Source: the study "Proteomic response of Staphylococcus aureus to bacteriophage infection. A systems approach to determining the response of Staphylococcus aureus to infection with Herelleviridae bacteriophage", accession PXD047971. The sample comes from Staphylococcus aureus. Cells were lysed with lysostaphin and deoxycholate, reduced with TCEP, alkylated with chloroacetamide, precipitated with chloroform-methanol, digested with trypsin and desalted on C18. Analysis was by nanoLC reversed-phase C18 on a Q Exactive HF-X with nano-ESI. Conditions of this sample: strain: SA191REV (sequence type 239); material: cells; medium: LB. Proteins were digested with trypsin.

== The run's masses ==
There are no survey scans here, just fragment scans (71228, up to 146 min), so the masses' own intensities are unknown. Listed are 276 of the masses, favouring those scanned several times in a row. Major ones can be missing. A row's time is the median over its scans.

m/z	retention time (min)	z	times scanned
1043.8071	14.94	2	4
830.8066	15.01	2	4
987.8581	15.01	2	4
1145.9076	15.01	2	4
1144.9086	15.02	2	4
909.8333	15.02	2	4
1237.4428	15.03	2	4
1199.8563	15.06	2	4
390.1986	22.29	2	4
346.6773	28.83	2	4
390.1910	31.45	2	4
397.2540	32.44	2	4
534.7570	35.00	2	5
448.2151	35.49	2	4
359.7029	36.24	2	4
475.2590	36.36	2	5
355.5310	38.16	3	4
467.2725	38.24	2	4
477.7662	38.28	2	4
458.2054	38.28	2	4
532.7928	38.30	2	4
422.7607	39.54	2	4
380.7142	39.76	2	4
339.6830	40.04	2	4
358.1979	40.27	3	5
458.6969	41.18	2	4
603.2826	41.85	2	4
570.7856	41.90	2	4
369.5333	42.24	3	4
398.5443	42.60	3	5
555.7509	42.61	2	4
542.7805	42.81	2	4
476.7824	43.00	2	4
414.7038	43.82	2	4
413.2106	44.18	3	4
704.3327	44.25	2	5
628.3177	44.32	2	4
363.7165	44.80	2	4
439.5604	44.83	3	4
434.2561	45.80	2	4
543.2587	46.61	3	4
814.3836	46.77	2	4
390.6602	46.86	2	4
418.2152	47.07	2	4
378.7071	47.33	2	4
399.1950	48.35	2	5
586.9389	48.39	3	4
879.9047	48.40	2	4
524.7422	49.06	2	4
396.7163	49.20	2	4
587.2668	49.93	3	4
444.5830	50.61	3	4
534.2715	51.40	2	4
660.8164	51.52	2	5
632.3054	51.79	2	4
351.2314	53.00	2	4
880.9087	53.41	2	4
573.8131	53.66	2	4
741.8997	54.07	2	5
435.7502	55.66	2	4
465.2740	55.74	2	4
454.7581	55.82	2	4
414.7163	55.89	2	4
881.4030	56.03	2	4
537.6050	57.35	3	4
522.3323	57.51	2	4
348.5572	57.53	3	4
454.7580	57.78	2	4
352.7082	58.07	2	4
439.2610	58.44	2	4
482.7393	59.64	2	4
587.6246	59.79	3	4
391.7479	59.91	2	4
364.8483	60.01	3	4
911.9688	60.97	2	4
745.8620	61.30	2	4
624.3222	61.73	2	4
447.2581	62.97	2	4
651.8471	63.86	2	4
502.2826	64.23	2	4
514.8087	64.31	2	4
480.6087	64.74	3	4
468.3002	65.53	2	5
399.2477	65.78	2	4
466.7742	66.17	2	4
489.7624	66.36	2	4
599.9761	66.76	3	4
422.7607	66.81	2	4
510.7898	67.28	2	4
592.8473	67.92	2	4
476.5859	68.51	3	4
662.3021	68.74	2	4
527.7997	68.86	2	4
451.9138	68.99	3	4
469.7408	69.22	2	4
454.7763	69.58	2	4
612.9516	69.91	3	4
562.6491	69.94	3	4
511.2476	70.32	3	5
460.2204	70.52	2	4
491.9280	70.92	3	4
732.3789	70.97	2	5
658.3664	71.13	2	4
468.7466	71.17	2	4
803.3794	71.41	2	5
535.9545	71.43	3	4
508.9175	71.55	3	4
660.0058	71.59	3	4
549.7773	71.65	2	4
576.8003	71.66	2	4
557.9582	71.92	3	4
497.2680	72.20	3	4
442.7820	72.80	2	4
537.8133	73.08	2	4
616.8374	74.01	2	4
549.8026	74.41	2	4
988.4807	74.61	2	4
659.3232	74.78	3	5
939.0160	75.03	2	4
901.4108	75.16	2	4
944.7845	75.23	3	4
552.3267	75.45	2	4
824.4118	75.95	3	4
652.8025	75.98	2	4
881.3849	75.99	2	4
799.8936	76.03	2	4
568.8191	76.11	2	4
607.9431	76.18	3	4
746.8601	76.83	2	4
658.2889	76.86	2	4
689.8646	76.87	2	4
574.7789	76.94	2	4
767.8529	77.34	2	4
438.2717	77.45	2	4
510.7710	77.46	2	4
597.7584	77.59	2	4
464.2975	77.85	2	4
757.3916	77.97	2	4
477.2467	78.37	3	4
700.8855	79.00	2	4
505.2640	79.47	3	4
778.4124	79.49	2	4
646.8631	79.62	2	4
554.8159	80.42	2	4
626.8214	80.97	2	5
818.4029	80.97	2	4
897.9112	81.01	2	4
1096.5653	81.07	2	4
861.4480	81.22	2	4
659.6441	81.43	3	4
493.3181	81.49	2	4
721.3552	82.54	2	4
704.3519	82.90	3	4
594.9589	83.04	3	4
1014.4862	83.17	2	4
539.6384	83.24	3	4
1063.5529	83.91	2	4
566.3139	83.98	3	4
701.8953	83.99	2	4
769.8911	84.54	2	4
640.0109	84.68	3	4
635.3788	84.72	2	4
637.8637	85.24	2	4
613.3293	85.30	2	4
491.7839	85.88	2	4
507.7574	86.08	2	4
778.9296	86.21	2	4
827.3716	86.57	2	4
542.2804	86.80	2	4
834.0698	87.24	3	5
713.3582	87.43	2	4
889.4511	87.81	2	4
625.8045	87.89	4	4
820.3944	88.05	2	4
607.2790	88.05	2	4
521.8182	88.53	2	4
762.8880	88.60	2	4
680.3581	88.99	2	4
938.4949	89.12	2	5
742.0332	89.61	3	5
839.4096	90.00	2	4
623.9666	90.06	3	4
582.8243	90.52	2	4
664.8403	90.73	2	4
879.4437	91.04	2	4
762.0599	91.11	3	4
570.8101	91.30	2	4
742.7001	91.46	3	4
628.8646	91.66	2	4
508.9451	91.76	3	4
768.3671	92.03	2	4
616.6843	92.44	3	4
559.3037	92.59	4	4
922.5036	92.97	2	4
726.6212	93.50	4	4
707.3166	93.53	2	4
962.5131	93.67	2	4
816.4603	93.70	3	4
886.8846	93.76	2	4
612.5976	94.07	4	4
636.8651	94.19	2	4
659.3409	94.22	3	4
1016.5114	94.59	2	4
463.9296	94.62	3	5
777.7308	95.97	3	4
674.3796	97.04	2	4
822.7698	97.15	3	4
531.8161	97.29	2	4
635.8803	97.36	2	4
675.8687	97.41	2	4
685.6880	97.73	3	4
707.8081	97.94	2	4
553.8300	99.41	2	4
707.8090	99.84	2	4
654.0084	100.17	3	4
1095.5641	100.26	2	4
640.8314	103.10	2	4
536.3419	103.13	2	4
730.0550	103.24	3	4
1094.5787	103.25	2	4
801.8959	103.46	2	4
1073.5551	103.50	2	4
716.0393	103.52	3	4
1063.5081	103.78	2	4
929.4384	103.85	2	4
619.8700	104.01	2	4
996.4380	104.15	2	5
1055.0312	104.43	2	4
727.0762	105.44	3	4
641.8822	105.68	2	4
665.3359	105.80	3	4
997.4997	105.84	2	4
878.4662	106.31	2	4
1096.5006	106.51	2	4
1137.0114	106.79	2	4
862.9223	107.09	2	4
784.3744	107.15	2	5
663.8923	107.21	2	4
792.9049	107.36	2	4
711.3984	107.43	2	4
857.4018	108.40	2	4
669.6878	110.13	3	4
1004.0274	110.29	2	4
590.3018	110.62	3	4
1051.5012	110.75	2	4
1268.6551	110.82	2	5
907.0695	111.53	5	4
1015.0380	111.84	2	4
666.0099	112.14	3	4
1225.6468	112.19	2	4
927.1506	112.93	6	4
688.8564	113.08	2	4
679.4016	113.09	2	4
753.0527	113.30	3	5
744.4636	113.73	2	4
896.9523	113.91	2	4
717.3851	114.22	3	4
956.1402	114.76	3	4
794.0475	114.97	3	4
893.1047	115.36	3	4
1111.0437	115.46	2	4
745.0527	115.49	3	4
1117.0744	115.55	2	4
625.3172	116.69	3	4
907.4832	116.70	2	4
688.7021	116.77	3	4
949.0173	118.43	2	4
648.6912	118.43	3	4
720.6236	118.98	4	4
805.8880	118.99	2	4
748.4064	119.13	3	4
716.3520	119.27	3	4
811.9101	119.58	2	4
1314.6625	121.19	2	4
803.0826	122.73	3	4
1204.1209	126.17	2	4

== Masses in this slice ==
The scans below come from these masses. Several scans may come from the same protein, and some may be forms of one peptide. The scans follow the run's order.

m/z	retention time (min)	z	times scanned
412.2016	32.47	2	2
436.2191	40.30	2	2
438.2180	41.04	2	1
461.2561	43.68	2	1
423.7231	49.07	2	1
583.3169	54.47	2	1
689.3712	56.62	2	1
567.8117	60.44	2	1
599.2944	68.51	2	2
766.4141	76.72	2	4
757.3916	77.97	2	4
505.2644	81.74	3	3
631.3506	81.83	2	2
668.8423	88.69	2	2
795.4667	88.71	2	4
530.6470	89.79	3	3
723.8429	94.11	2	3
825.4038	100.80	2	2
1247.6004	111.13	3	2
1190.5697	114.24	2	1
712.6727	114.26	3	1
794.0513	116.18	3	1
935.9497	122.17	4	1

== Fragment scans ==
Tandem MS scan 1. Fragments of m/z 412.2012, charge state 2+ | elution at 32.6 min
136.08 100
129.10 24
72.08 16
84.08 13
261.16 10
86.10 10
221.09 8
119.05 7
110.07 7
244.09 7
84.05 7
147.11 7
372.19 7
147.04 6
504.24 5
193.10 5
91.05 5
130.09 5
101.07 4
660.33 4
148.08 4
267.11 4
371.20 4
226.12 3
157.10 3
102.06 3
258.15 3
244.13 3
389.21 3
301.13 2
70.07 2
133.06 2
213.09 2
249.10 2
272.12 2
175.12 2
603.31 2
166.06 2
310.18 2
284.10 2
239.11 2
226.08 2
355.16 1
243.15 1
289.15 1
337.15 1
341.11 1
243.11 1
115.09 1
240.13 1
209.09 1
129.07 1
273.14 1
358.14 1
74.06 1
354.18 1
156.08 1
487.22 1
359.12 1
Marked peaks: y(1) +K at 147.11 | y(2) +N at 261.16 | y(3) +Q at 389.21 | y(4) +D at 504.24 | y(5) +V at 603.31 | y(6) +G at 660.33 | b(2) +YG at 221.09 | y(1)-H2O at 129.10 | y(1)-NH3 at 130.09 | y(2)-H2O at 243.15 | y(2)-NH3 at 244.13 | y(3)-H2O at 371.20 | y(3)-NH3 at 372.19 | y(4)-NH3 at 487.22 | a(2) at 193.10 | int(GV) at 157.10 | int(QN) at 243.11 | int(DQ) at 244.09 | int(GVD) at 272.12 | int(DQN) at 358.14 | V immonium at 72.08 | Q-NH3 immonium at 84.05 | K-NH3 immonium at 84.08 | Q immonium at 101.07 | Y immonium at 136.08
Best candidate: YGVDQNK (0.99)
Source protein: Type II NADH:quinone oxidoreductase (SAV0941, Q99VE0)

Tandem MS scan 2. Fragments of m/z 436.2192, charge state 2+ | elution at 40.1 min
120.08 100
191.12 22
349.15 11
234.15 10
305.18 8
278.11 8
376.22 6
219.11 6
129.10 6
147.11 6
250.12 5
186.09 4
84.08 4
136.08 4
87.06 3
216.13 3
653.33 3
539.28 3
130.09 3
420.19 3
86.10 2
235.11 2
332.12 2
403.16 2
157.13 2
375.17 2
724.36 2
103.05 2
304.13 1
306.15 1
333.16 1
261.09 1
Marked peaks: y(1) +K at 147.11 | y(2) +S at 234.15 | y(3) +A at 305.18 | y(4) +A at 376.22 | y(5) +Y at 539.28 | y(6) +N at 653.33 | y(7) +A at 724.36 | b(2) +FA at 219.11 | b(3) +N at 333.16 | y(1)-H2O at 129.10 | y(1)-NH3 at 130.09 | y(2)-H2O at 216.13 | a(2) at 191.12 | int(AN) at 186.09 | int(YA) at 235.11 | int(NY-CO) at 250.12 | int(NY) at 278.11 | int(YAA) at 306.15 | int(ANY) at 349.15 | int(ANYA) at 420.19 | K-NH3 immonium at 84.08 | N immonium at 87.06 | F immonium at 120.08 | Y immonium at 136.08
Best candidate: FANYAASK (0.99)
Source protein: Type II NADH:quinone oxidoreductase (SAV0941, Q99VE0)

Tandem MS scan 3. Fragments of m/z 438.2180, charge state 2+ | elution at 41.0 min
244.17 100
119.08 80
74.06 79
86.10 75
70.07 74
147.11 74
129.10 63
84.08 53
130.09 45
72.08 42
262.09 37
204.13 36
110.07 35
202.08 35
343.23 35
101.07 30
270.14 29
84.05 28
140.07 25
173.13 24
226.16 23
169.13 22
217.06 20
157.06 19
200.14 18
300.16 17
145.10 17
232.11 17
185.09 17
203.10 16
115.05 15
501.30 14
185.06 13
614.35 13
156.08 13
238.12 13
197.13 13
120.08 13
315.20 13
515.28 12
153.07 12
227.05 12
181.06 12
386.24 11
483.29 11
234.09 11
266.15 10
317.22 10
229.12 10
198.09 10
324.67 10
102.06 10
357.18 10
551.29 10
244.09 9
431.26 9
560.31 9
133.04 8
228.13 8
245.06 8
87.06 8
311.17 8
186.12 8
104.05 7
Marked peaks: y(1) +K at 147.11 | y(2) +P at 244.17 | y(3) +A at 315.20 | y(4) +A at 386.24 | y(5) +E at 515.28 | y(6) +V at 614.35 | b(2) +TC(cam) at 262.09 | y(1)-H2O at 129.10 | y(1)-NH3 at 130.09 | y(2)-H2O at 226.16 | a(1) at 74.06 | a(2) at 234.09 | int(VEA) at 300.16 | P immonium at 70.07 | V immonium at 72.08 | E-H2O immonium at 84.05 | K-NH3 immonium at 84.08 | E immonium at 102.06 | C(cam) immonium at 133.04
Best candidate: TC(cam)VEAAPK (0.99)
Source protein: Type II NADH:quinone oxidoreductase (SAV0941, Q99VE0)

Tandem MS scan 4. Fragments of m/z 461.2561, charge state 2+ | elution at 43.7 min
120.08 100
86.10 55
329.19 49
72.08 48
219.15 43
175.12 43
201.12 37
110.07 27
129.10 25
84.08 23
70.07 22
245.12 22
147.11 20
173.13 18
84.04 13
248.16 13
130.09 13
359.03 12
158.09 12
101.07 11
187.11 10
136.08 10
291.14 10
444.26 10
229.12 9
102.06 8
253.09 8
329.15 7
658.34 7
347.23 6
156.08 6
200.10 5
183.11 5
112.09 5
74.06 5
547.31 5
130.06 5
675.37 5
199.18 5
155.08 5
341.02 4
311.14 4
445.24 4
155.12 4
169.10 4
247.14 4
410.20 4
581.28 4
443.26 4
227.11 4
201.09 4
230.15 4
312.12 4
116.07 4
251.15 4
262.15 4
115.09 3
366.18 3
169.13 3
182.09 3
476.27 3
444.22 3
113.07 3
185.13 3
Marked peaks: y(1) +K at 147.11 | y(2) +T at 248.16 | y(3) +V at 347.23 | y(4) +E at 476.27 | y(5) +A at 547.31 | y(6) +Q at 675.37 | b(2) +FV at 247.14 | y(1)-H2O at 129.10 | y(1)-NH3 at 130.09 | y(2)-H2O at 230.15 | y(6)-NH3 at 658.34 | a(2) at 219.15 | int(QAE-H2O) at 311.14 | int(QAE) at 329.15 | V immonium at 72.08 | T immonium at 74.06 | E-H2O immonium at 84.04 | K-NH3 immonium at 84.08 | Q immonium at 101.07 | E immonium at 102.06 | F immonium at 120.08
Best candidate: FVQAEVTK (0.95)
Source protein: Type II NADH:quinone oxidoreductase (SAV0941, Q99VE0)

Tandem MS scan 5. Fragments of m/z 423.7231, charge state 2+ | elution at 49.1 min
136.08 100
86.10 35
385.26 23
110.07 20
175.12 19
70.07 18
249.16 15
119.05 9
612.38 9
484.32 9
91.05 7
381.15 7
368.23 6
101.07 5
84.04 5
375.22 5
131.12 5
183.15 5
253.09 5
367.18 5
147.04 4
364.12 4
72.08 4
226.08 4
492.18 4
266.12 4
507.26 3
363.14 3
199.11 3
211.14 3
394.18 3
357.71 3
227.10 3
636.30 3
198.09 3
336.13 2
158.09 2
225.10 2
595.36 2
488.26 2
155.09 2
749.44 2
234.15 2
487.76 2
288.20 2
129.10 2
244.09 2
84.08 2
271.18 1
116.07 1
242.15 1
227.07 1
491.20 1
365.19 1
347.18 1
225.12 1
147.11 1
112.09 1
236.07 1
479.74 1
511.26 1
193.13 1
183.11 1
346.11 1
Marked peaks: y(1) +K at 147.11 | y(2) +S at 234.15 | y(3) +C(cam) at 394.18 | y(4) +L at 507.26 | y(5) +E at 636.30 | y(6)++ +P at 367.18 | b(2) +IP at 211.14 | y(1)-H2O at 129.10 | b(2)-H2O at 193.13 | a(2) at 183.15 | P immonium at 70.07 | E-H2O immonium at 84.04 | K-NH3 immonium at 84.08 | L/I immonium at 86.10
Best candidate: IPELC(cam)SK (0.99)
Source protein: Type II NADH:quinone oxidoreductase (SAV0941, Q99VE0)
Apparently also in the isolation window: YLQDHQVPIR, charge 3, m/z 423.56; its peaks: y(1) at 175.12 | y(2) at 288.20 | y(3) at 385.26 | y(4) at 484.32 | y(5) at 612.38 | y(6) at 749.44

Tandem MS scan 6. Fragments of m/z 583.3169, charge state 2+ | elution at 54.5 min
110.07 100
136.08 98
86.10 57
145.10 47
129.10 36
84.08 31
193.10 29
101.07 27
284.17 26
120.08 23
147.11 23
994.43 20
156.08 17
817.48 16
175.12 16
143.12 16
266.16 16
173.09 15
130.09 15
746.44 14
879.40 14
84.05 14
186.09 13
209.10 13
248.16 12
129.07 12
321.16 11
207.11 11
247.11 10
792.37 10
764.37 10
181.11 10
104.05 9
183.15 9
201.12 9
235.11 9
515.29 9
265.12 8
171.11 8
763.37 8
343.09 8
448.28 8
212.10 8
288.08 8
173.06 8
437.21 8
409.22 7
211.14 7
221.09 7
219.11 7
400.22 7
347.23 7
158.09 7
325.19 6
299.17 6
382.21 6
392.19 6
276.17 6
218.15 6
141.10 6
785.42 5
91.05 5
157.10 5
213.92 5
Marked peaks: y(1) +K at 147.11 | y(2) +T at 248.16 | y(3) +V at 347.23 | y(4) +T at 448.28 | y(7) +GLQ at 746.44 | y(8) +A at 817.48 | b(2) +GA at 129.07 | b(3) +G at 186.09 | y(1)-H2O at 129.10 | y(1)-NH3 at 130.09 | a(2) at 101.07 | a(3) at 158.09 | int(GLQ) at 299.17 | int(GLQT) at 400.22 | Q-NH3 immonium at 84.05 | K-NH3 immonium at 84.08 | L/I immonium at 86.10 | Y immonium at 136.08
Best candidate: GAGYAGLQTVTK (0.95)
Source protein: Type II NADH:quinone oxidoreductase (SAV0941, Q99VE0)

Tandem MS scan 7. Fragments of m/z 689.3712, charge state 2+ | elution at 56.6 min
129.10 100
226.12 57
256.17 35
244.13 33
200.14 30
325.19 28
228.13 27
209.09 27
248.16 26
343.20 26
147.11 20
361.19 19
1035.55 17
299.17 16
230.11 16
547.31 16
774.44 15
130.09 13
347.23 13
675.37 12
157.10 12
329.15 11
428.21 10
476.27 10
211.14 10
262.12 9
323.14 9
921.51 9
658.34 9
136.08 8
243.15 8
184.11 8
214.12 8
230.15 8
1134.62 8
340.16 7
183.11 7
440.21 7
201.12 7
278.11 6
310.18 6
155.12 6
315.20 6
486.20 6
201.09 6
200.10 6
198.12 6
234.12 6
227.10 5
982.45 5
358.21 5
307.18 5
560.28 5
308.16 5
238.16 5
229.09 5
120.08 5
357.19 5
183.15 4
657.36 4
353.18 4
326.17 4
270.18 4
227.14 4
Against scan 4, the neutral mass is about 456.23 Da heavier. Recurring here: scan 4's y(1), y(2), y(3), y(4), y(5) and y(6).
Marked peaks: y(1) +K at 147.11 | y(2) +T at 248.16 | y(3) +V at 347.23 | y(4) +E at 476.27 | y(5) +A at 547.31 | y(6) +Q at 675.37 | y(7) +V at 774.44 | y(8) +F at 921.51 | y(9) +N at 1035.55 | y(10) +V at 1134.62 | b(2) +DK at 244.13 | b(3) +V at 343.20 | y(1)-H2O at 129.10 | y(1)-NH3 at 130.09 | y(2)-H2O at 230.15 | y(6)-H2O at 657.36 | y(6)-NH3 at 658.34 | b(2)-H2O at 226.12 | b(2)-NH3 at 227.10 | b(3)-H2O at 325.19 | b(3)-NH3 at 326.17 | b(4)-NH3 at 440.21 | a(3) at 315.20 | int(VT-H2O) at 183.11 | int(QA) at 200.10 | int(VQ-CO) at 200.14 | int(AE) at 201.09 | int(VT) at 201.12 | int(VN) at 214.12 | int(VQ) at 228.13 | int(NF-CO) at 234.12 | int(NF) at 262.12 | int(VQA) at 299.17 | int(QAE) at 329.15 | int(VNF) at 361.19 | int(VQAE) at 428.21 | F immonium at 120.08
Best candidate: DKVNFVQAEVTK (0.99)
Source protein: Type II NADH:quinone oxidoreductase (SAV0941, Q99VE0)

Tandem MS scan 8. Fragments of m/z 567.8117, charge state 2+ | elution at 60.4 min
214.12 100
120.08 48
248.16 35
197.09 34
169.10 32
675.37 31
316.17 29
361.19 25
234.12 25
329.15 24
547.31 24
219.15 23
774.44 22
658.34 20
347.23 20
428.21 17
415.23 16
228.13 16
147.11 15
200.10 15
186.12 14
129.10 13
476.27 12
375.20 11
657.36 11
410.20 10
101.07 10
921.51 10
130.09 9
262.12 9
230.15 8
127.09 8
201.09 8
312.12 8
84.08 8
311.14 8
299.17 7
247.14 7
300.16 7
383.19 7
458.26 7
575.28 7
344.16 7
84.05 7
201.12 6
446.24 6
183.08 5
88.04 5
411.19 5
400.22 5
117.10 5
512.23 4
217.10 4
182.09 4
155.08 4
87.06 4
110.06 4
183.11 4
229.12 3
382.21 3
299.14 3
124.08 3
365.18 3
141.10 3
Relative to scan 4, the neutral mass is about 213.11 Da heavier. Shared peaks include scan 4's y(1), y(2), y(3), y(4), y(5) and y(6).
Marked peaks: y(1) +K at 147.11 | y(2) +T at 248.16 | y(3) +V at 347.23 | y(4) +E at 476.27 | y(5) +A at 547.31 | y(6) +Q at 675.37 | y(7) +V at 774.44 | y(8) +F at 921.51 | b(2) +VN at 214.12 | b(3) +F at 361.19 | y(1)-H2O at 129.10 | y(1)-NH3 at 130.09 | y(2)-H2O at 230.15 | y(4)-H2O at 458.26 | y(6)-H2O at 657.36 | y(6)-NH3 at 658.34 | b(2)-NH3 at 197.09 | b(3)-NH3 at 344.16 | a(2) at 186.12 | int(AE-H2O) at 183.08 | int(VT-H2O) at 183.11 | int(QA) at 200.10 | int(AE) at 201.09 | int(VT) at 201.12 | int(FV-CO) at 219.15 | int(VQ) at 228.13 | int(EV) at 229.12 | int(NF-CO) at 234.12 | int(FV) at 247.14 | int(NF) at 262.12 | int(VQA) at 299.17 | int(AEV) at 300.16 | int(QAE-H2O) at 311.14 | int(QAE) at 329.15 | int(FVQ) at 375.20 | int(VQAE) at 428.21 | int(FVQA) at 446.24 | E-H2O immonium at 84.05 | K-NH3 immonium at 84.08 | N immonium at 87.06 | Q immonium at 101.07 | F immonium at 120.08
Best candidate: VNFVQAEVTK (0.99)
Source protein: Type II NADH:quinone oxidoreductase (SAV0941, Q99VE0)

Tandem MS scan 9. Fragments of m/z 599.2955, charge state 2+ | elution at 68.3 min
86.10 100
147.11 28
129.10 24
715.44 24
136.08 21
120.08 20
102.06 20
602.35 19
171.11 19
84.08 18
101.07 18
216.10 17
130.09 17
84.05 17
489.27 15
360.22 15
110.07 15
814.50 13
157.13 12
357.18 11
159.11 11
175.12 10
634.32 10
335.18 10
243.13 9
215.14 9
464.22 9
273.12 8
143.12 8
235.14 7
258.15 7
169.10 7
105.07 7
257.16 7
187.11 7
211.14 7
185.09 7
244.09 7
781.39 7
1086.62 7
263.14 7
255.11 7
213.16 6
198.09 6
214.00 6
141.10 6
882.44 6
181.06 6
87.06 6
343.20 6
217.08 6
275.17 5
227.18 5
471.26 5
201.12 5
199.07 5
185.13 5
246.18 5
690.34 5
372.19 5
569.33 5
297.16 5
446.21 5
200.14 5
Marked peaks: y(1) +K at 147.11 | y(3) +GM at 335.18 | y(4) +E at 464.22 | y(6) +GI at 634.32 | y(7) +F at 781.39 | y(8) +T at 882.44 | b(2) +VS at 187.11 | y(1)-H2O at 129.10 | y(1)-NH3 at 130.09 | y(4)-H2O at 446.21 | b(2)-H2O at 169.10 | a(2) at 159.11 | int(GIEG) at 357.18 | E-H2O immonium at 84.05 | K-NH3 immonium at 84.08 | L/I immonium at 86.10 | E immonium at 102.06 | F immonium at 120.08
Best candidate: VSETFGIEGMK (0.99)
Source protein: Type II NADH:quinone oxidoreductase (SAV0941, Q99VE0)

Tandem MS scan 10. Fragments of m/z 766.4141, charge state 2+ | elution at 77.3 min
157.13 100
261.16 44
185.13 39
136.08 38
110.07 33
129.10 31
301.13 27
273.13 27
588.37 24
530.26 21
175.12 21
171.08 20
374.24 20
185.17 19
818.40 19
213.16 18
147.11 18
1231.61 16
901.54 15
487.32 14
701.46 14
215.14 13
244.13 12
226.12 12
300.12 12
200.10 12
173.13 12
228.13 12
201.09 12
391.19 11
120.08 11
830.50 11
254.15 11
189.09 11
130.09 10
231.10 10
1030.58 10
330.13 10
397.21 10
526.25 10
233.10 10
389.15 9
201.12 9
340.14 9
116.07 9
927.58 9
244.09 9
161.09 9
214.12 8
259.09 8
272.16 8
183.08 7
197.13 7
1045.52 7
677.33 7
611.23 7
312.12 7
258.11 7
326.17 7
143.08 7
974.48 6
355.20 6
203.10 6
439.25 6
Marked peaks: y(1) +K at 147.11 | y(2) +N at 261.16 | y(3) +I at 374.24 | y(4) +L at 487.32 | y(5) +T at 588.37 | y(6) +I at 701.46 | y(7) +E at 830.50 | y(8) +A at 901.54 | y(9) +E at 1030.58 | b(2) +AI at 185.13 | b(3) +S at 272.16 | y(1)-H2O at 129.10 | y(1)-NH3 at 130.09 | y(2)-NH3 at 244.13 | b(3)-H2O at 254.15 | b(4)-H2O at 355.20 | a(2) at 157.13 | int(EEA-H2O) at 312.12 | int(EEA) at 330.13
Best candidate: AISTEEAEITLINK (0.99)
Source protein: Type II NADH:quinone oxidoreductase (SAV0941, Q99VE0)

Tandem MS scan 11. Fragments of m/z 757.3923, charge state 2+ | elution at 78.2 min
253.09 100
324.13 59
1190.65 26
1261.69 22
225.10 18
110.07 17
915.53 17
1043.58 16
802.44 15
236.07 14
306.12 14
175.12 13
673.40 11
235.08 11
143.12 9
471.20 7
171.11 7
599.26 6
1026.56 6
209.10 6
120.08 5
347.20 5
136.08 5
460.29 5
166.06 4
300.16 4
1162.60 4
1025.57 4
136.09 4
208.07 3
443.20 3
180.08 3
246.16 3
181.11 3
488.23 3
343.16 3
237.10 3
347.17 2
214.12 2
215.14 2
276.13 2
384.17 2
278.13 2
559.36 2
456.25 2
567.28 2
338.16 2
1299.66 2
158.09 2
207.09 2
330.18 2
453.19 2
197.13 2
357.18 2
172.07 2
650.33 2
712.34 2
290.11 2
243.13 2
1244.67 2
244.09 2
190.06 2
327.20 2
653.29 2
Marked peaks: y(1) +R at 175.12 | y(2) +A at 246.16 | y(3) +T at 347.20 | y(4) +I at 460.29 | y(5) +V at 559.36 | y(6) +N at 673.40 | y(7) +E at 802.44 | y(8) +I at 915.53 | y(9) +Q at 1043.58 | y(10) +F at 1190.65 | y(11) +A at 1261.69 | b(2) +DH at 253.09 | b(3) +A at 324.13 | b(4) +F at 471.20 | b(5) +Q at 599.26 | b(6) +I at 712.34 | y(1)-NH3 at 158.09 | y(3)-NH3 at 330.18 | y(9)-H2O at 1025.57 | y(9)-NH3 at 1026.56 | y(11)-NH3 at 1244.67 | b(2)-H2O at 235.08 | b(3)-H2O at 306.12 | b(4)-H2O at 453.19 | a(2) at 225.10 | a(4) at 443.20 | int(HA-CO) at 181.11 | int(IT-H2O) at 197.13 | int(HA) at 209.10 | int(NV) at 214.12 | int(IT) at 215.14 | int(IE) at 243.13 | int(EN) at 244.09 | int(FQ) at 276.13 | int(NVI) at 327.20 | int(ENV) at 343.16 | int(AFQ) at 347.17 | int(IEN) at 357.18 | int(IENV) at 456.25 | H immonium at 110.07 | F immonium at 120.08
Best candidate: DHAFQIENVITAR (0.99)
Source protein: Type II NADH:quinone oxidoreductase (SAV0941, Q99VE0)

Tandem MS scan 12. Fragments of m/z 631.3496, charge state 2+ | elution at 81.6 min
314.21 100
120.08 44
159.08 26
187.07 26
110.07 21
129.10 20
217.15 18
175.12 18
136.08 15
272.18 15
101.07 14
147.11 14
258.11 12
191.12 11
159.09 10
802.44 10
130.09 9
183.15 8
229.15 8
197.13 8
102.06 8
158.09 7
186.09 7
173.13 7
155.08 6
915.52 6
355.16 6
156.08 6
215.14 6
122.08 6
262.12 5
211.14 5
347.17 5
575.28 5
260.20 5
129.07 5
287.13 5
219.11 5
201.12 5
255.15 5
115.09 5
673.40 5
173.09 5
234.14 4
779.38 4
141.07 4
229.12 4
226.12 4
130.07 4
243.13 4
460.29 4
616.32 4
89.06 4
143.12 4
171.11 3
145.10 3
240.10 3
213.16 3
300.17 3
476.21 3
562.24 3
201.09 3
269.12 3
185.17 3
Against scan 11, the neutral mass is about 252.09 Da lighter. Shared peaks include scan 11's y(1), y(4), y(6), y(7) and y(8). Shifted by that mass: that scan's b(4) to 219.11 (b(2) here), b(5) to 347.17 (b(3) here).
Marked peaks: y(1) +R at 175.12 | y(4) +ITA at 460.29 | y(6) +NV at 673.40 | y(7) +E at 802.44 | y(8) +I at 915.52 | b(2) +AF at 219.11 | b(3) +Q at 347.17 | y(1)-NH3 at 158.09 | a(2) at 191.12 | Q immonium at 101.07 | E immonium at 102.06 | F immonium at 120.08
Best candidate: AFQIENVITAR (0.85) / something unlisted (0.15)
Source protein: Type II NADH:quinone oxidoreductase (SAV0941, Q99VE0)

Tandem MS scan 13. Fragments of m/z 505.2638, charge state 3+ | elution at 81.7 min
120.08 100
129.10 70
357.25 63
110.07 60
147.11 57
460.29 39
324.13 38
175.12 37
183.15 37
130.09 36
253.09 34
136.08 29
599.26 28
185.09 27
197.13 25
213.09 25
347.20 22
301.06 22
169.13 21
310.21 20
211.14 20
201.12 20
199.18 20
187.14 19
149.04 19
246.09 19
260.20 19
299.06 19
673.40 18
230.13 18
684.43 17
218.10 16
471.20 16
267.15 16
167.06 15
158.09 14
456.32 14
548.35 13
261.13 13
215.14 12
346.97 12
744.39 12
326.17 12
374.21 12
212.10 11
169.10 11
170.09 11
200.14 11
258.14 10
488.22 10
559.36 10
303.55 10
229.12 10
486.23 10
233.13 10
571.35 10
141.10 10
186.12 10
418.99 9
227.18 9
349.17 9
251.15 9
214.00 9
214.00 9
Same neutral mass as scan 11, at another charge, but 4 min later. Shared peaks include scan 11's b(3), b(4), b(5), y(1), y(3), y(4), y(5) and y(6).
Marked peaks: y(1) +R at 175.12 | y(3) +TA at 347.20 | y(4) +I at 460.29 | y(5) +V at 559.36 | y(6) +N at 673.40 | b(2) +DH at 253.09 | b(3) +A at 324.13 | b(4) +F at 471.20 | b(5) +Q at 599.26 | y(1)-NH3 at 158.09 | H immonium at 110.07 | F immonium at 120.08
Best candidate: DHAFQIENVITAR (0.99)
Source protein: Type II NADH:quinone oxidoreductase (SAV0941, Q99VE0)
Apparently also in the isolation window: DPIIDVPLK, charge 2, m/z 505.30; its peaks: y(1) at 147.11 | b(2) at 213.09 | y(2) at 260.20 | b(3) at 326.17 | y(3) at 357.25 | y(4) at 456.32 | y(5) at 571.35 | y(6) at 684.43

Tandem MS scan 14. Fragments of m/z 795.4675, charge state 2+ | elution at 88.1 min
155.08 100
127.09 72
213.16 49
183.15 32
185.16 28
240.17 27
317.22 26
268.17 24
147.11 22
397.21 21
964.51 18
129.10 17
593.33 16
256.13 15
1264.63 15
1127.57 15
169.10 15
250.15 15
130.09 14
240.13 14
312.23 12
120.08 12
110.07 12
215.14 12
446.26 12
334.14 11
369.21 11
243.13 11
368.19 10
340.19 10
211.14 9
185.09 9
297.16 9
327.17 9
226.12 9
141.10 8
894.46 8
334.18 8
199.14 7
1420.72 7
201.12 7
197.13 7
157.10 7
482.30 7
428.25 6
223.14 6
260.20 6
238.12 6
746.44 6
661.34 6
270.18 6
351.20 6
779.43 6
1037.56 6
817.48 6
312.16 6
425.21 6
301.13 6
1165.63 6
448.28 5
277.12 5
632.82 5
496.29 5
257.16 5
Relative to scan 6, this peptide measures about 424.30 Da heavier. The peaks in common include that scan's y(1), y(4), y(7) and y(8).
Marked peaks: y(1) +K at 147.11 | y(4) +TVT at 448.28 | y(7) +GLQ at 746.44 | y(8) +A at 817.48 | y(10) +GY at 1037.56 | y(12) +GA at 1165.63 | b(2) +VL at 213.16 | b(3) +V at 312.23 | y(1)-H2O at 129.10 | y(1)-NH3 at 130.09 | a(2) at 185.16
Best candidate: VLVLGAGYAGLQTVTK (0.99)
Source protein: Type II NADH:quinone oxidoreductase (SAV0941, Q99VE0)

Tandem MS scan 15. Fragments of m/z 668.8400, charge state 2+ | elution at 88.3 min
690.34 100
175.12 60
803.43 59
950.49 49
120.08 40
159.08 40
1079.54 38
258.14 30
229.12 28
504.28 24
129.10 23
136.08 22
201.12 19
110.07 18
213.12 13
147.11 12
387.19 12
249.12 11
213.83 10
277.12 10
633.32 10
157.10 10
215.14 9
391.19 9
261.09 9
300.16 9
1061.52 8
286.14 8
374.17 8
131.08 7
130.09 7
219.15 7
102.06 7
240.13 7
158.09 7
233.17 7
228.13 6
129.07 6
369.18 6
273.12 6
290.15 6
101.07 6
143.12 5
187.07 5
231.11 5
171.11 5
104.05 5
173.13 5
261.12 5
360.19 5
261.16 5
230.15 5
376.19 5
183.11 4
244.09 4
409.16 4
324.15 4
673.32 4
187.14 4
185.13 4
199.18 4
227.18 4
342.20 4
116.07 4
Marked peaks: y(1) +R at 175.12 | y(2) +D at 290.15 | y(3) +T at 391.19 | y(4) +L at 504.28 | y(5) +E at 633.32 | y(6) +G at 690.34 | y(7) +L at 803.43 | y(8) +F at 950.49 | y(9) +E at 1079.54 | b(2) +TG at 159.08 | b(3) +V at 258.14 | b(4) +E at 387.19 | y(1)-NH3 at 158.09 | y(2)-NH3 at 273.12 | y(3)-NH3 at 374.17 | y(6)-NH3 at 673.32 | y(9)-H2O at 1061.52 | b(3)-H2O at 240.13 | b(4)-H2O at 369.18 | a(2) at 131.08 | a(3) at 230.15 | int(GV-CO) at 129.10 | int(LG-CO) at 143.12 | int(GV) at 157.10 | int(LG) at 171.11 | int(GE) at 187.07 | int(LT-CO) at 187.14 | int(VE-CO) at 201.12 | int(LT) at 215.14 | int(VE) at 229.12 | int(FL-CO) at 233.17 | int(EF-CO) at 249.12 | int(FL) at 261.16 | int(EF) at 277.12 | int(GVE) at 286.14 | int(LGE) at 300.16 | int(VEF) at 376.19 | E immonium at 102.06 | F immonium at 120.08
Best candidate: TGVEFLGELTDR (0.99)
Source protein: Type II NADH:quinone oxidoreductase (SAV0941, Q99VE0)

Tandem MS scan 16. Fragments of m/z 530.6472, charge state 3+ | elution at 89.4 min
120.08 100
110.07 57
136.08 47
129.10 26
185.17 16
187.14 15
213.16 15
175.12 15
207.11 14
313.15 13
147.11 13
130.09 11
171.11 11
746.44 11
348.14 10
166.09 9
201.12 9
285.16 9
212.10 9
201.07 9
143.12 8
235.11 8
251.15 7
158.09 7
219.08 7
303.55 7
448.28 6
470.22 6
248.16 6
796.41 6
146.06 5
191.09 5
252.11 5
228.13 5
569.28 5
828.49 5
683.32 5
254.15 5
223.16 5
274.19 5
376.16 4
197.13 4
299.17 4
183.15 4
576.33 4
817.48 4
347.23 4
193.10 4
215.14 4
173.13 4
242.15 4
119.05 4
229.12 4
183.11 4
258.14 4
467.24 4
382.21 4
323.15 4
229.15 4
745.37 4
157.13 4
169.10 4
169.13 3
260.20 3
Same neutral mass as scan 14, at another charge. Recurring here: that scan's b(2), y(1), y(4), y(7) and y(8).
Marked peaks: y(1) +K at 147.11 | y(2) +T at 248.16 | y(3) +V at 347.23 | y(4) +T at 448.28 | y(5) +Q at 576.33 | y(7) +GL at 746.44 | y(8) +A at 817.48 | b(2) +VL at 213.16 | y(1)-H2O at 129.10 | y(1)-NH3 at 130.09 | a(2) at 185.17 | int(LGA) at 242.15 | int(GLQ) at 299.17 | Y immonium at 136.08
Best candidate: VLVLGAGYAGLQTVTK (0.99)
Source protein: Type II NADH:quinone oxidoreductase (SAV0941, Q99VE0)
Apparently also in the isolation window: HNAFVNIHLIKPFLNTLK, charge 4, m/z 530.56; its peaks: b(2) at 252.11 | y(2) at 260.20 | b(3) at 323.15 | b(4) at 470.22 | b(5) at 569.28 | b(6) at 683.32 | b(7) at 796.41

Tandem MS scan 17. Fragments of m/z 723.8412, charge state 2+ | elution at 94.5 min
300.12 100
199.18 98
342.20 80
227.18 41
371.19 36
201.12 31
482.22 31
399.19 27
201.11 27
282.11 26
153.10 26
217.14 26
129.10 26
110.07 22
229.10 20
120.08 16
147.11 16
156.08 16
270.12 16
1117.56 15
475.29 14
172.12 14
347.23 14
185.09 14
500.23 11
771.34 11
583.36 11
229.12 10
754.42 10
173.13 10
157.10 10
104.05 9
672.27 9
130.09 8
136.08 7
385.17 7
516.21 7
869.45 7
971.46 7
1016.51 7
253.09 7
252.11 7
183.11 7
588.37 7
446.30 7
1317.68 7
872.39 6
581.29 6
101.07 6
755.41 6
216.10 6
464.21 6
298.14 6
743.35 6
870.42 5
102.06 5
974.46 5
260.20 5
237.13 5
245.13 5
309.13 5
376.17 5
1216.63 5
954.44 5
Marked peaks: y(1) +H at 156.08 | y(2) +N at 270.12 | y(8) at 974.46 | b(2) +ML at 245.13 | y(2)-H2O at 252.11 | y(2)-NH3 at 253.09 | a(2) at 217.14 | E immonium at 102.06 | M immonium at 104.05 | H immonium at 110.07 | F immonium at 120.08
Best candidate: MLPMFSEELVNH (0.75) / something unlisted (0.25)
Source protein: Type II NADH:quinone oxidoreductase (SAV0941, Q99VE0), if the peptide is right

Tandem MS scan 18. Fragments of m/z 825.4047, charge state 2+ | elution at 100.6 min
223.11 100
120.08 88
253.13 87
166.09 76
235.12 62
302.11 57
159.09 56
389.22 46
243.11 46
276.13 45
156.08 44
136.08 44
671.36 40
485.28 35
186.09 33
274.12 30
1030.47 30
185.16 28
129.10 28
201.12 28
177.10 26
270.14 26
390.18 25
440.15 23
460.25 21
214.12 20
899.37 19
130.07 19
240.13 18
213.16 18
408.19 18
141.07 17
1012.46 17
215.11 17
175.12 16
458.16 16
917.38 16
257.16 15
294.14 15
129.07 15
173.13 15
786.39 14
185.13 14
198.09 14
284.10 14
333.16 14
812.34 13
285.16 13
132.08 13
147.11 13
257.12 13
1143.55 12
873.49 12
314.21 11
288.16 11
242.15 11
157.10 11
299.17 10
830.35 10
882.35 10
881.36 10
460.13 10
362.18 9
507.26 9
Marked peaks: y(1) +F at 166.09 | y(2) +G at 223.11 | y(3) +A at 294.14 | y(5) +GG at 408.19 | y(6) +V at 507.26 | b(7) at 830.35 | b(8) +S at 917.38 | b(9) +I at 1030.47 | b(10) +L at 1143.55 | y(3)-H2O at 276.13 | y(4)-H2O at 333.16 | b(2)-H2O at 240.13 | b(7)-H2O at 812.34 | b(8)-H2O at 899.37 | b(9)-H2O at 1012.46 | int(GGA) at 186.09 | int(VGG) at 214.12 | int(GGAG) at 243.11 | int(VGGA) at 285.16 | int(LSI) at 314.21 | int(DDND) at 460.13 | F immonium at 120.08
Best candidate: EKDDNDLSILVGGAGF (0.99)
Source protein: Type II NADH:quinone oxidoreductase (SAV0941, Q99VE0)

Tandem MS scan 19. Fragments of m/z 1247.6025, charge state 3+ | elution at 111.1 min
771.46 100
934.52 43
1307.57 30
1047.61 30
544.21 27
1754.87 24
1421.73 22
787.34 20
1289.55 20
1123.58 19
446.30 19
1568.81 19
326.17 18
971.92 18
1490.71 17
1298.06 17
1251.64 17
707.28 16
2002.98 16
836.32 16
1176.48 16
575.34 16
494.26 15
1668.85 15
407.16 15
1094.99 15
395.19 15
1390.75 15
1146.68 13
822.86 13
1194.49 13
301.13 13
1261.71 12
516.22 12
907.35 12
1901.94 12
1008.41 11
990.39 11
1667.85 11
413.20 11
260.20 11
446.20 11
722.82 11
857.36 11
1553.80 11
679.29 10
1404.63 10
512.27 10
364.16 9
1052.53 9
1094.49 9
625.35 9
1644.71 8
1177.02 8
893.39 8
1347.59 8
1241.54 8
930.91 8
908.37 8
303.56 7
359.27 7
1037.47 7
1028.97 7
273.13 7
Marked peaks: y(2) +LK at 260.20 | y(3) +V at 359.27 | y(4) +S at 446.30 | y(5) +E at 575.34 | y(7) +PV at 771.46 | y(8) +Y at 934.52 | y(9) +L at 1047.61 | y(10) +V at 1146.68 | y(11) +D at 1261.71 | y(12) +E at 1390.75 | y(13) +Y at 1553.80 | y(14) +N at 1667.85 | b(3) +NEY at 407.16 | b(4) +H at 544.21 | b(5) +Y at 707.28 | b(6) +E at 836.32 | b(7) +A at 907.35 | b(8) +T at 1008.41 | b(9) +W at 1194.49 | b(10) +L at 1307.57 | b(11)++ +H at 722.82 | b(12)++ +E at 787.34 | b(13) +A at 1644.71 | b(13)++ at 822.86 | b(18)++ at 1037.47 | b(19)++ +N at 1094.49 | b(22)++ +YED at 1298.06 | b(23)++ +V at 1347.59 | b(8)-H2O at 990.39 | b(9)-H2O at 1176.48 | b(10)-H2O at 1289.55 | b(14)-H2O++ at 857.36 | b(15)-NH3++ at 893.39 | b(17)-H2O++ at 971.92 | a(4) at 516.22 | a(5) at 679.29 | int(YH-CO) at 273.13 | int(YH) at 301.13 | int(PVE) at 326.17 | int(PVES) at 413.20 | int(PVESV) at 512.27 | int(PVESVL) at 625.35 | b(19)++ isotope at 1094.99 | y(14) isotope at 1668.85
Best candidate: NEYHYEATWLHEASAGTLNYEDVLYPVESVLK (0.99)
Source protein: Type II NADH:quinone oxidoreductase (SAV0941, Q99VE0)

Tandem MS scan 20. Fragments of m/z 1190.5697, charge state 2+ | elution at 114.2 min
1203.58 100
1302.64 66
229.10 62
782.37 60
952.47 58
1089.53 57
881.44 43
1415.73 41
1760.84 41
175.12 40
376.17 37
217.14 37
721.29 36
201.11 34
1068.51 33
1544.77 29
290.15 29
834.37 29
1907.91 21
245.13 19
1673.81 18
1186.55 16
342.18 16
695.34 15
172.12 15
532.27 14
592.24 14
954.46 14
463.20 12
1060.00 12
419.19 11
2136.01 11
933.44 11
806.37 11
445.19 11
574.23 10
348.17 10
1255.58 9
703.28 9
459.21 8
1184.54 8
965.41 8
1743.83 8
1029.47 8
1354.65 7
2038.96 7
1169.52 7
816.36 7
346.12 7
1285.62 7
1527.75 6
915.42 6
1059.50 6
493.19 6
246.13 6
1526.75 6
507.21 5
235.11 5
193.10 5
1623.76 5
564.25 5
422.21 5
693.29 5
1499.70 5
Marked peaks: y(1) +R at 175.12 | y(2) +D at 290.15 | y(3) +E at 419.19 | y(4) +L at 532.27 | y(5) +Y at 695.34 | y(6) +S at 782.37 | y(7) +V at 881.44 | y(8) +A at 952.47 | y(9) +H at 1089.53 | y(10) +N at 1203.58 | y(11) +V at 1302.64 | y(12) +L at 1415.73 | y(13) +E at 1544.77 | y(14) +E at 1673.81 | y(15) +S at 1760.84 | y(16) +F at 1907.91 | y(16)++ at 954.46 | y(17) +M at 2038.96 | y(18) +P at 2136.01 | y(18)++ at 1068.51 | b(2) +ML at 245.13 | b(3) +P at 342.18 | b(8) at 965.41 | b(13) at 1499.70 | y(10)-NH3 at 1186.55 | y(11)-NH3 at 1285.62 | y(13)-H2O at 1526.75 | y(13)-NH3 at 1527.75 | y(15)-NH3 at 1743.83 | y(18)-H2O++ at 1059.50 | y(18)-NH3++ at 1060.00 | a(2) at 217.14 | int(PM-CO) at 201.11 | int(PM) at 229.10 | int(FS) at 235.11 | int(SEE) at 346.12 | int(PMF) at 376.17 | int(VNHA) at 422.21 | int(SEEL) at 459.21 | int(PMFS) at 463.20 | int(FSEE) at 493.19 | int(PMFSE) at 592.24 | int(PMFSEE) at 721.29
Best candidate: MLPMFSEELVNHAVSYLEDR (0.99)
Source protein: Type II NADH:quinone oxidoreductase (SAV0941, Q99VE0)

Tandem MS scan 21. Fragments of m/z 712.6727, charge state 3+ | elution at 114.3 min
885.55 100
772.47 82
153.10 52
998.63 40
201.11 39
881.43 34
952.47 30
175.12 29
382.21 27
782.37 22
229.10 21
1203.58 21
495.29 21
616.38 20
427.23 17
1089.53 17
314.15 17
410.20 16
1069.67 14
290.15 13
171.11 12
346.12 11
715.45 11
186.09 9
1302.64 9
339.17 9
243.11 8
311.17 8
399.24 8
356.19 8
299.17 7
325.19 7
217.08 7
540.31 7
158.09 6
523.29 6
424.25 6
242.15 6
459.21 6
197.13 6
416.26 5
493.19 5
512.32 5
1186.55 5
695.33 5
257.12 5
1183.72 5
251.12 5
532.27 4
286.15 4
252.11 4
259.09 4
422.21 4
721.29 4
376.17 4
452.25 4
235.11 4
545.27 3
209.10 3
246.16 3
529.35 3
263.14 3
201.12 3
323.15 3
Compared with scan 20, the neutral mass is about 244.13 Da lighter. Recurring here: that scan's y(4), y(5), y(6), y(7), y(8), y(9), y(10) and y(11). Shifted by that mass: scan 20's b(8) to 721.29 (b(6) here).
Marked peaks: y(1) +R at 175.12 | y(2) +D at 290.15 | y(4) +LE at 532.27 | y(5) +Y at 695.33 | y(6) +S at 782.37 | y(7) +V at 881.43 | y(8) +A at 952.47 | y(9) +H at 1089.53 | y(9)++ at 545.27 | y(10) +N at 1203.58 | y(11) +V at 1302.64 | b(2) +PM at 229.10 | b(3) +F at 376.17 | b(6) +SEE at 721.29 | y(1)-NH3 at 158.09 | y(5)-H2O++ at 339.17 | y(10)-NH3 at 1186.55 | a(2) at 201.11 | int(NHA) at 323.15 | int(SEE) at 346.12 | int(VNHA) at 422.21 | int(SEEL) at 459.21 | int(FSEE) at 493.19
Best candidate: PMFSEELVNHAVSYLEDR (0.99)
Source protein: Type II NADH:quinone oxidoreductase (SAV0941, Q99VE0)

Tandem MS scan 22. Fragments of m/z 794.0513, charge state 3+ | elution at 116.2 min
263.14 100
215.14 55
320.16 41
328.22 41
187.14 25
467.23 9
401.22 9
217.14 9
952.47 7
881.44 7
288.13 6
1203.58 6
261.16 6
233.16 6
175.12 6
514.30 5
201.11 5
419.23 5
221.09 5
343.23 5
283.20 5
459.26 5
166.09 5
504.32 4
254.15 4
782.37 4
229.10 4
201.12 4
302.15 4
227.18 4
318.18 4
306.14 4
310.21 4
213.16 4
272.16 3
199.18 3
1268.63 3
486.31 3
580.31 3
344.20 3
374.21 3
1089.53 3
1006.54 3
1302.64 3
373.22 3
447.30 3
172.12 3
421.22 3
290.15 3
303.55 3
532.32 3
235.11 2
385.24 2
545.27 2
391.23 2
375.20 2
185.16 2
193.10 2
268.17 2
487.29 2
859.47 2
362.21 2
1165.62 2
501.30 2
Same neutral mass as scan 20, at another charge, but 2 min later. Shared peaks include scan 20's y(1), y(2), y(6), y(7), y(8), y(9), y(10) and y(11).
Marked peaks: y(1) +R at 175.12 | y(2) +D at 290.15 | y(6) at 782.37 | y(7) +V at 881.44 | y(8) +A at 952.47 | y(9) +H at 1089.53 | y(9)++ at 545.27 | y(10) +N at 1203.58 | y(11) +V at 1302.64 | a(2) at 217.14
Best candidate: MLPMFSEELVNHAVSYLEDR (0.90)
Source protein: Type II NADH:quinone oxidoreductase (SAV0941, Q99VE0)

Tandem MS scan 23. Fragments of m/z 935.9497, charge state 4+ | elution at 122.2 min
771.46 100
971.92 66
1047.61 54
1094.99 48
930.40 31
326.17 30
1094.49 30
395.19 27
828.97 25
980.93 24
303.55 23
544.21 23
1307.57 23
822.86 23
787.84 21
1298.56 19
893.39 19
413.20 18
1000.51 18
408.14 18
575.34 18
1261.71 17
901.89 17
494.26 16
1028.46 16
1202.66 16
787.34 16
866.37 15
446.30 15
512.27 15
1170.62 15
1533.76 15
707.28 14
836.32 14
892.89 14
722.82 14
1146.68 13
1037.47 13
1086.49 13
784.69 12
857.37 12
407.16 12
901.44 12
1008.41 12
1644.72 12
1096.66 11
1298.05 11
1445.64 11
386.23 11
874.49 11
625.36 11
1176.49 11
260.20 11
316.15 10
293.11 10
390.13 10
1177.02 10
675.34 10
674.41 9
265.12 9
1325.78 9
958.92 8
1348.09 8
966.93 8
The same neutral mass as scan 19, in a different charge state, but 11 min later. Shared peaks include scan 19's b(22)++, y(2), y(4), y(5), y(7), y(9), y(10) and y(11).
Marked peaks: y(2) +LK at 260.20 | y(4) +SV at 446.30 | y(5) +E at 575.34 | y(6) +V at 674.41 | y(7) +P at 771.46 | y(7)++ at 386.23 | y(9) +LY at 1047.61 | y(10) +V at 1146.68 | y(11) +D at 1261.71 | b(3) +NEY at 407.16 | b(4) +H at 544.21 | b(5) +Y at 707.28 | b(6) +E at 836.32 | b(8) +AT at 1008.41 | b(10) +WL at 1307.57 | b(11)++ +H at 722.82 | b(12)++ +E at 787.34 | b(13) +A at 1644.72 | b(13)++ at 822.86 | b(14)++ +S at 866.37 | b(15)++ +A at 901.89 | b(16)++ +G at 930.40 | b(17)++ +T at 980.93 | b(18)++ +L at 1037.47 | b(19)++ +N at 1094.49 | b(22)++ +YED at 1298.05 | b(3)-NH3 at 390.13 | b(14)-H2O++ at 857.37 | b(15)-H2O++ at 892.89 | b(17)-H2O++ at 971.92 | b(18)-H2O++ at 1028.46 | int(EY-CO) at 265.12 | int(EY) at 293.11 | int(VES) at 316.15 | int(PVE) at 326.17 | int(YED) at 408.14 | int(PVES) at 413.20 | int(PVESV) at 512.27 | int(PVESVL) at 625.36 | b(12)++ isotope at 787.84 | b(15)-H2O++ isotope at 893.39 | b(19)++ isotope at 1094.99 | b(22)++ isotope at 1298.56
Best candidate: NEYHYEATWLHEASAGTLNYEDVLYPVESVLK (0.99)
Source protein: Type II NADH:quinone oxidoreductase (SAV0941, Q99VE0)

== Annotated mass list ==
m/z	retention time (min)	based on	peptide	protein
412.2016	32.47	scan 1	YGVDQNK	SAV0941
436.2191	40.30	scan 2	FANYAASK	SAV0941
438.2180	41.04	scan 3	TC(cam)VEAAPK	SAV0941
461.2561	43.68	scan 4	FVQAEVTK	SAV0941
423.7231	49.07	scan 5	IPELC(cam)SK	SAV0941
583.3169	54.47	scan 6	GAGYAGLQTVTK	SAV0941
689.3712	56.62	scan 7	DKVNFVQAEVTK	SAV0941
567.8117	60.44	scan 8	VNFVQAEVTK	SAV0941
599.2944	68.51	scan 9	VSETFGIEGMK	SAV0941
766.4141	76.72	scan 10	AISTEEAEITLINK	SAV0941
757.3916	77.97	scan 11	DHAFQIENVITAR	SAV0941
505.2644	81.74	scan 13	DHAFQIENVITAR	SAV0941
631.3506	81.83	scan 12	AFQIENVITAR	SAV0941
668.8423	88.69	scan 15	TGVEFLGELTDR	SAV0941
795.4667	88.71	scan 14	VLVLGAGYAGLQTVTK	SAV0941
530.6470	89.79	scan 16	VLVLGAGYAGLQTVTK	SAV0941
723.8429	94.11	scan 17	MLPMFSEELVNH (uncertain)	SAV0941, if the peptide is right
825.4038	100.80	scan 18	EKDDNDLSILVGGAGF	SAV0941
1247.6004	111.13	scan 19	NEYHYEATWLHEASAGTLNYEDVLYPVESVLK	SAV0941
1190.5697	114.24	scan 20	MLPMFSEELVNHAVSYLEDR	SAV0941
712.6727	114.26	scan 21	PMFSEELVNHAVSYLEDR	SAV0941
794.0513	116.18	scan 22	MLPMFSEELVNHAVSYLEDR	SAV0941
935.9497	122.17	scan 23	NEYHYEATWLHEASAGTLNYEDVLYPVESVLK	SAV0941

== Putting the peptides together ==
- Scans 1, 2, 3, 4, 5, 6, 7, 8, 9, 10, 11, 12, 13, 14, 15, 16, 18, 19, 20, 21, 22 and 23: 18 peptides of Type II NADH:quinone oxidoreductase (SAV0941, Q99VE0). These scans cover residues 8-23, 27-72, 74-85, 112-135, 145-194 and 198-225 of its 402 residues. Scan 17 may belong here too.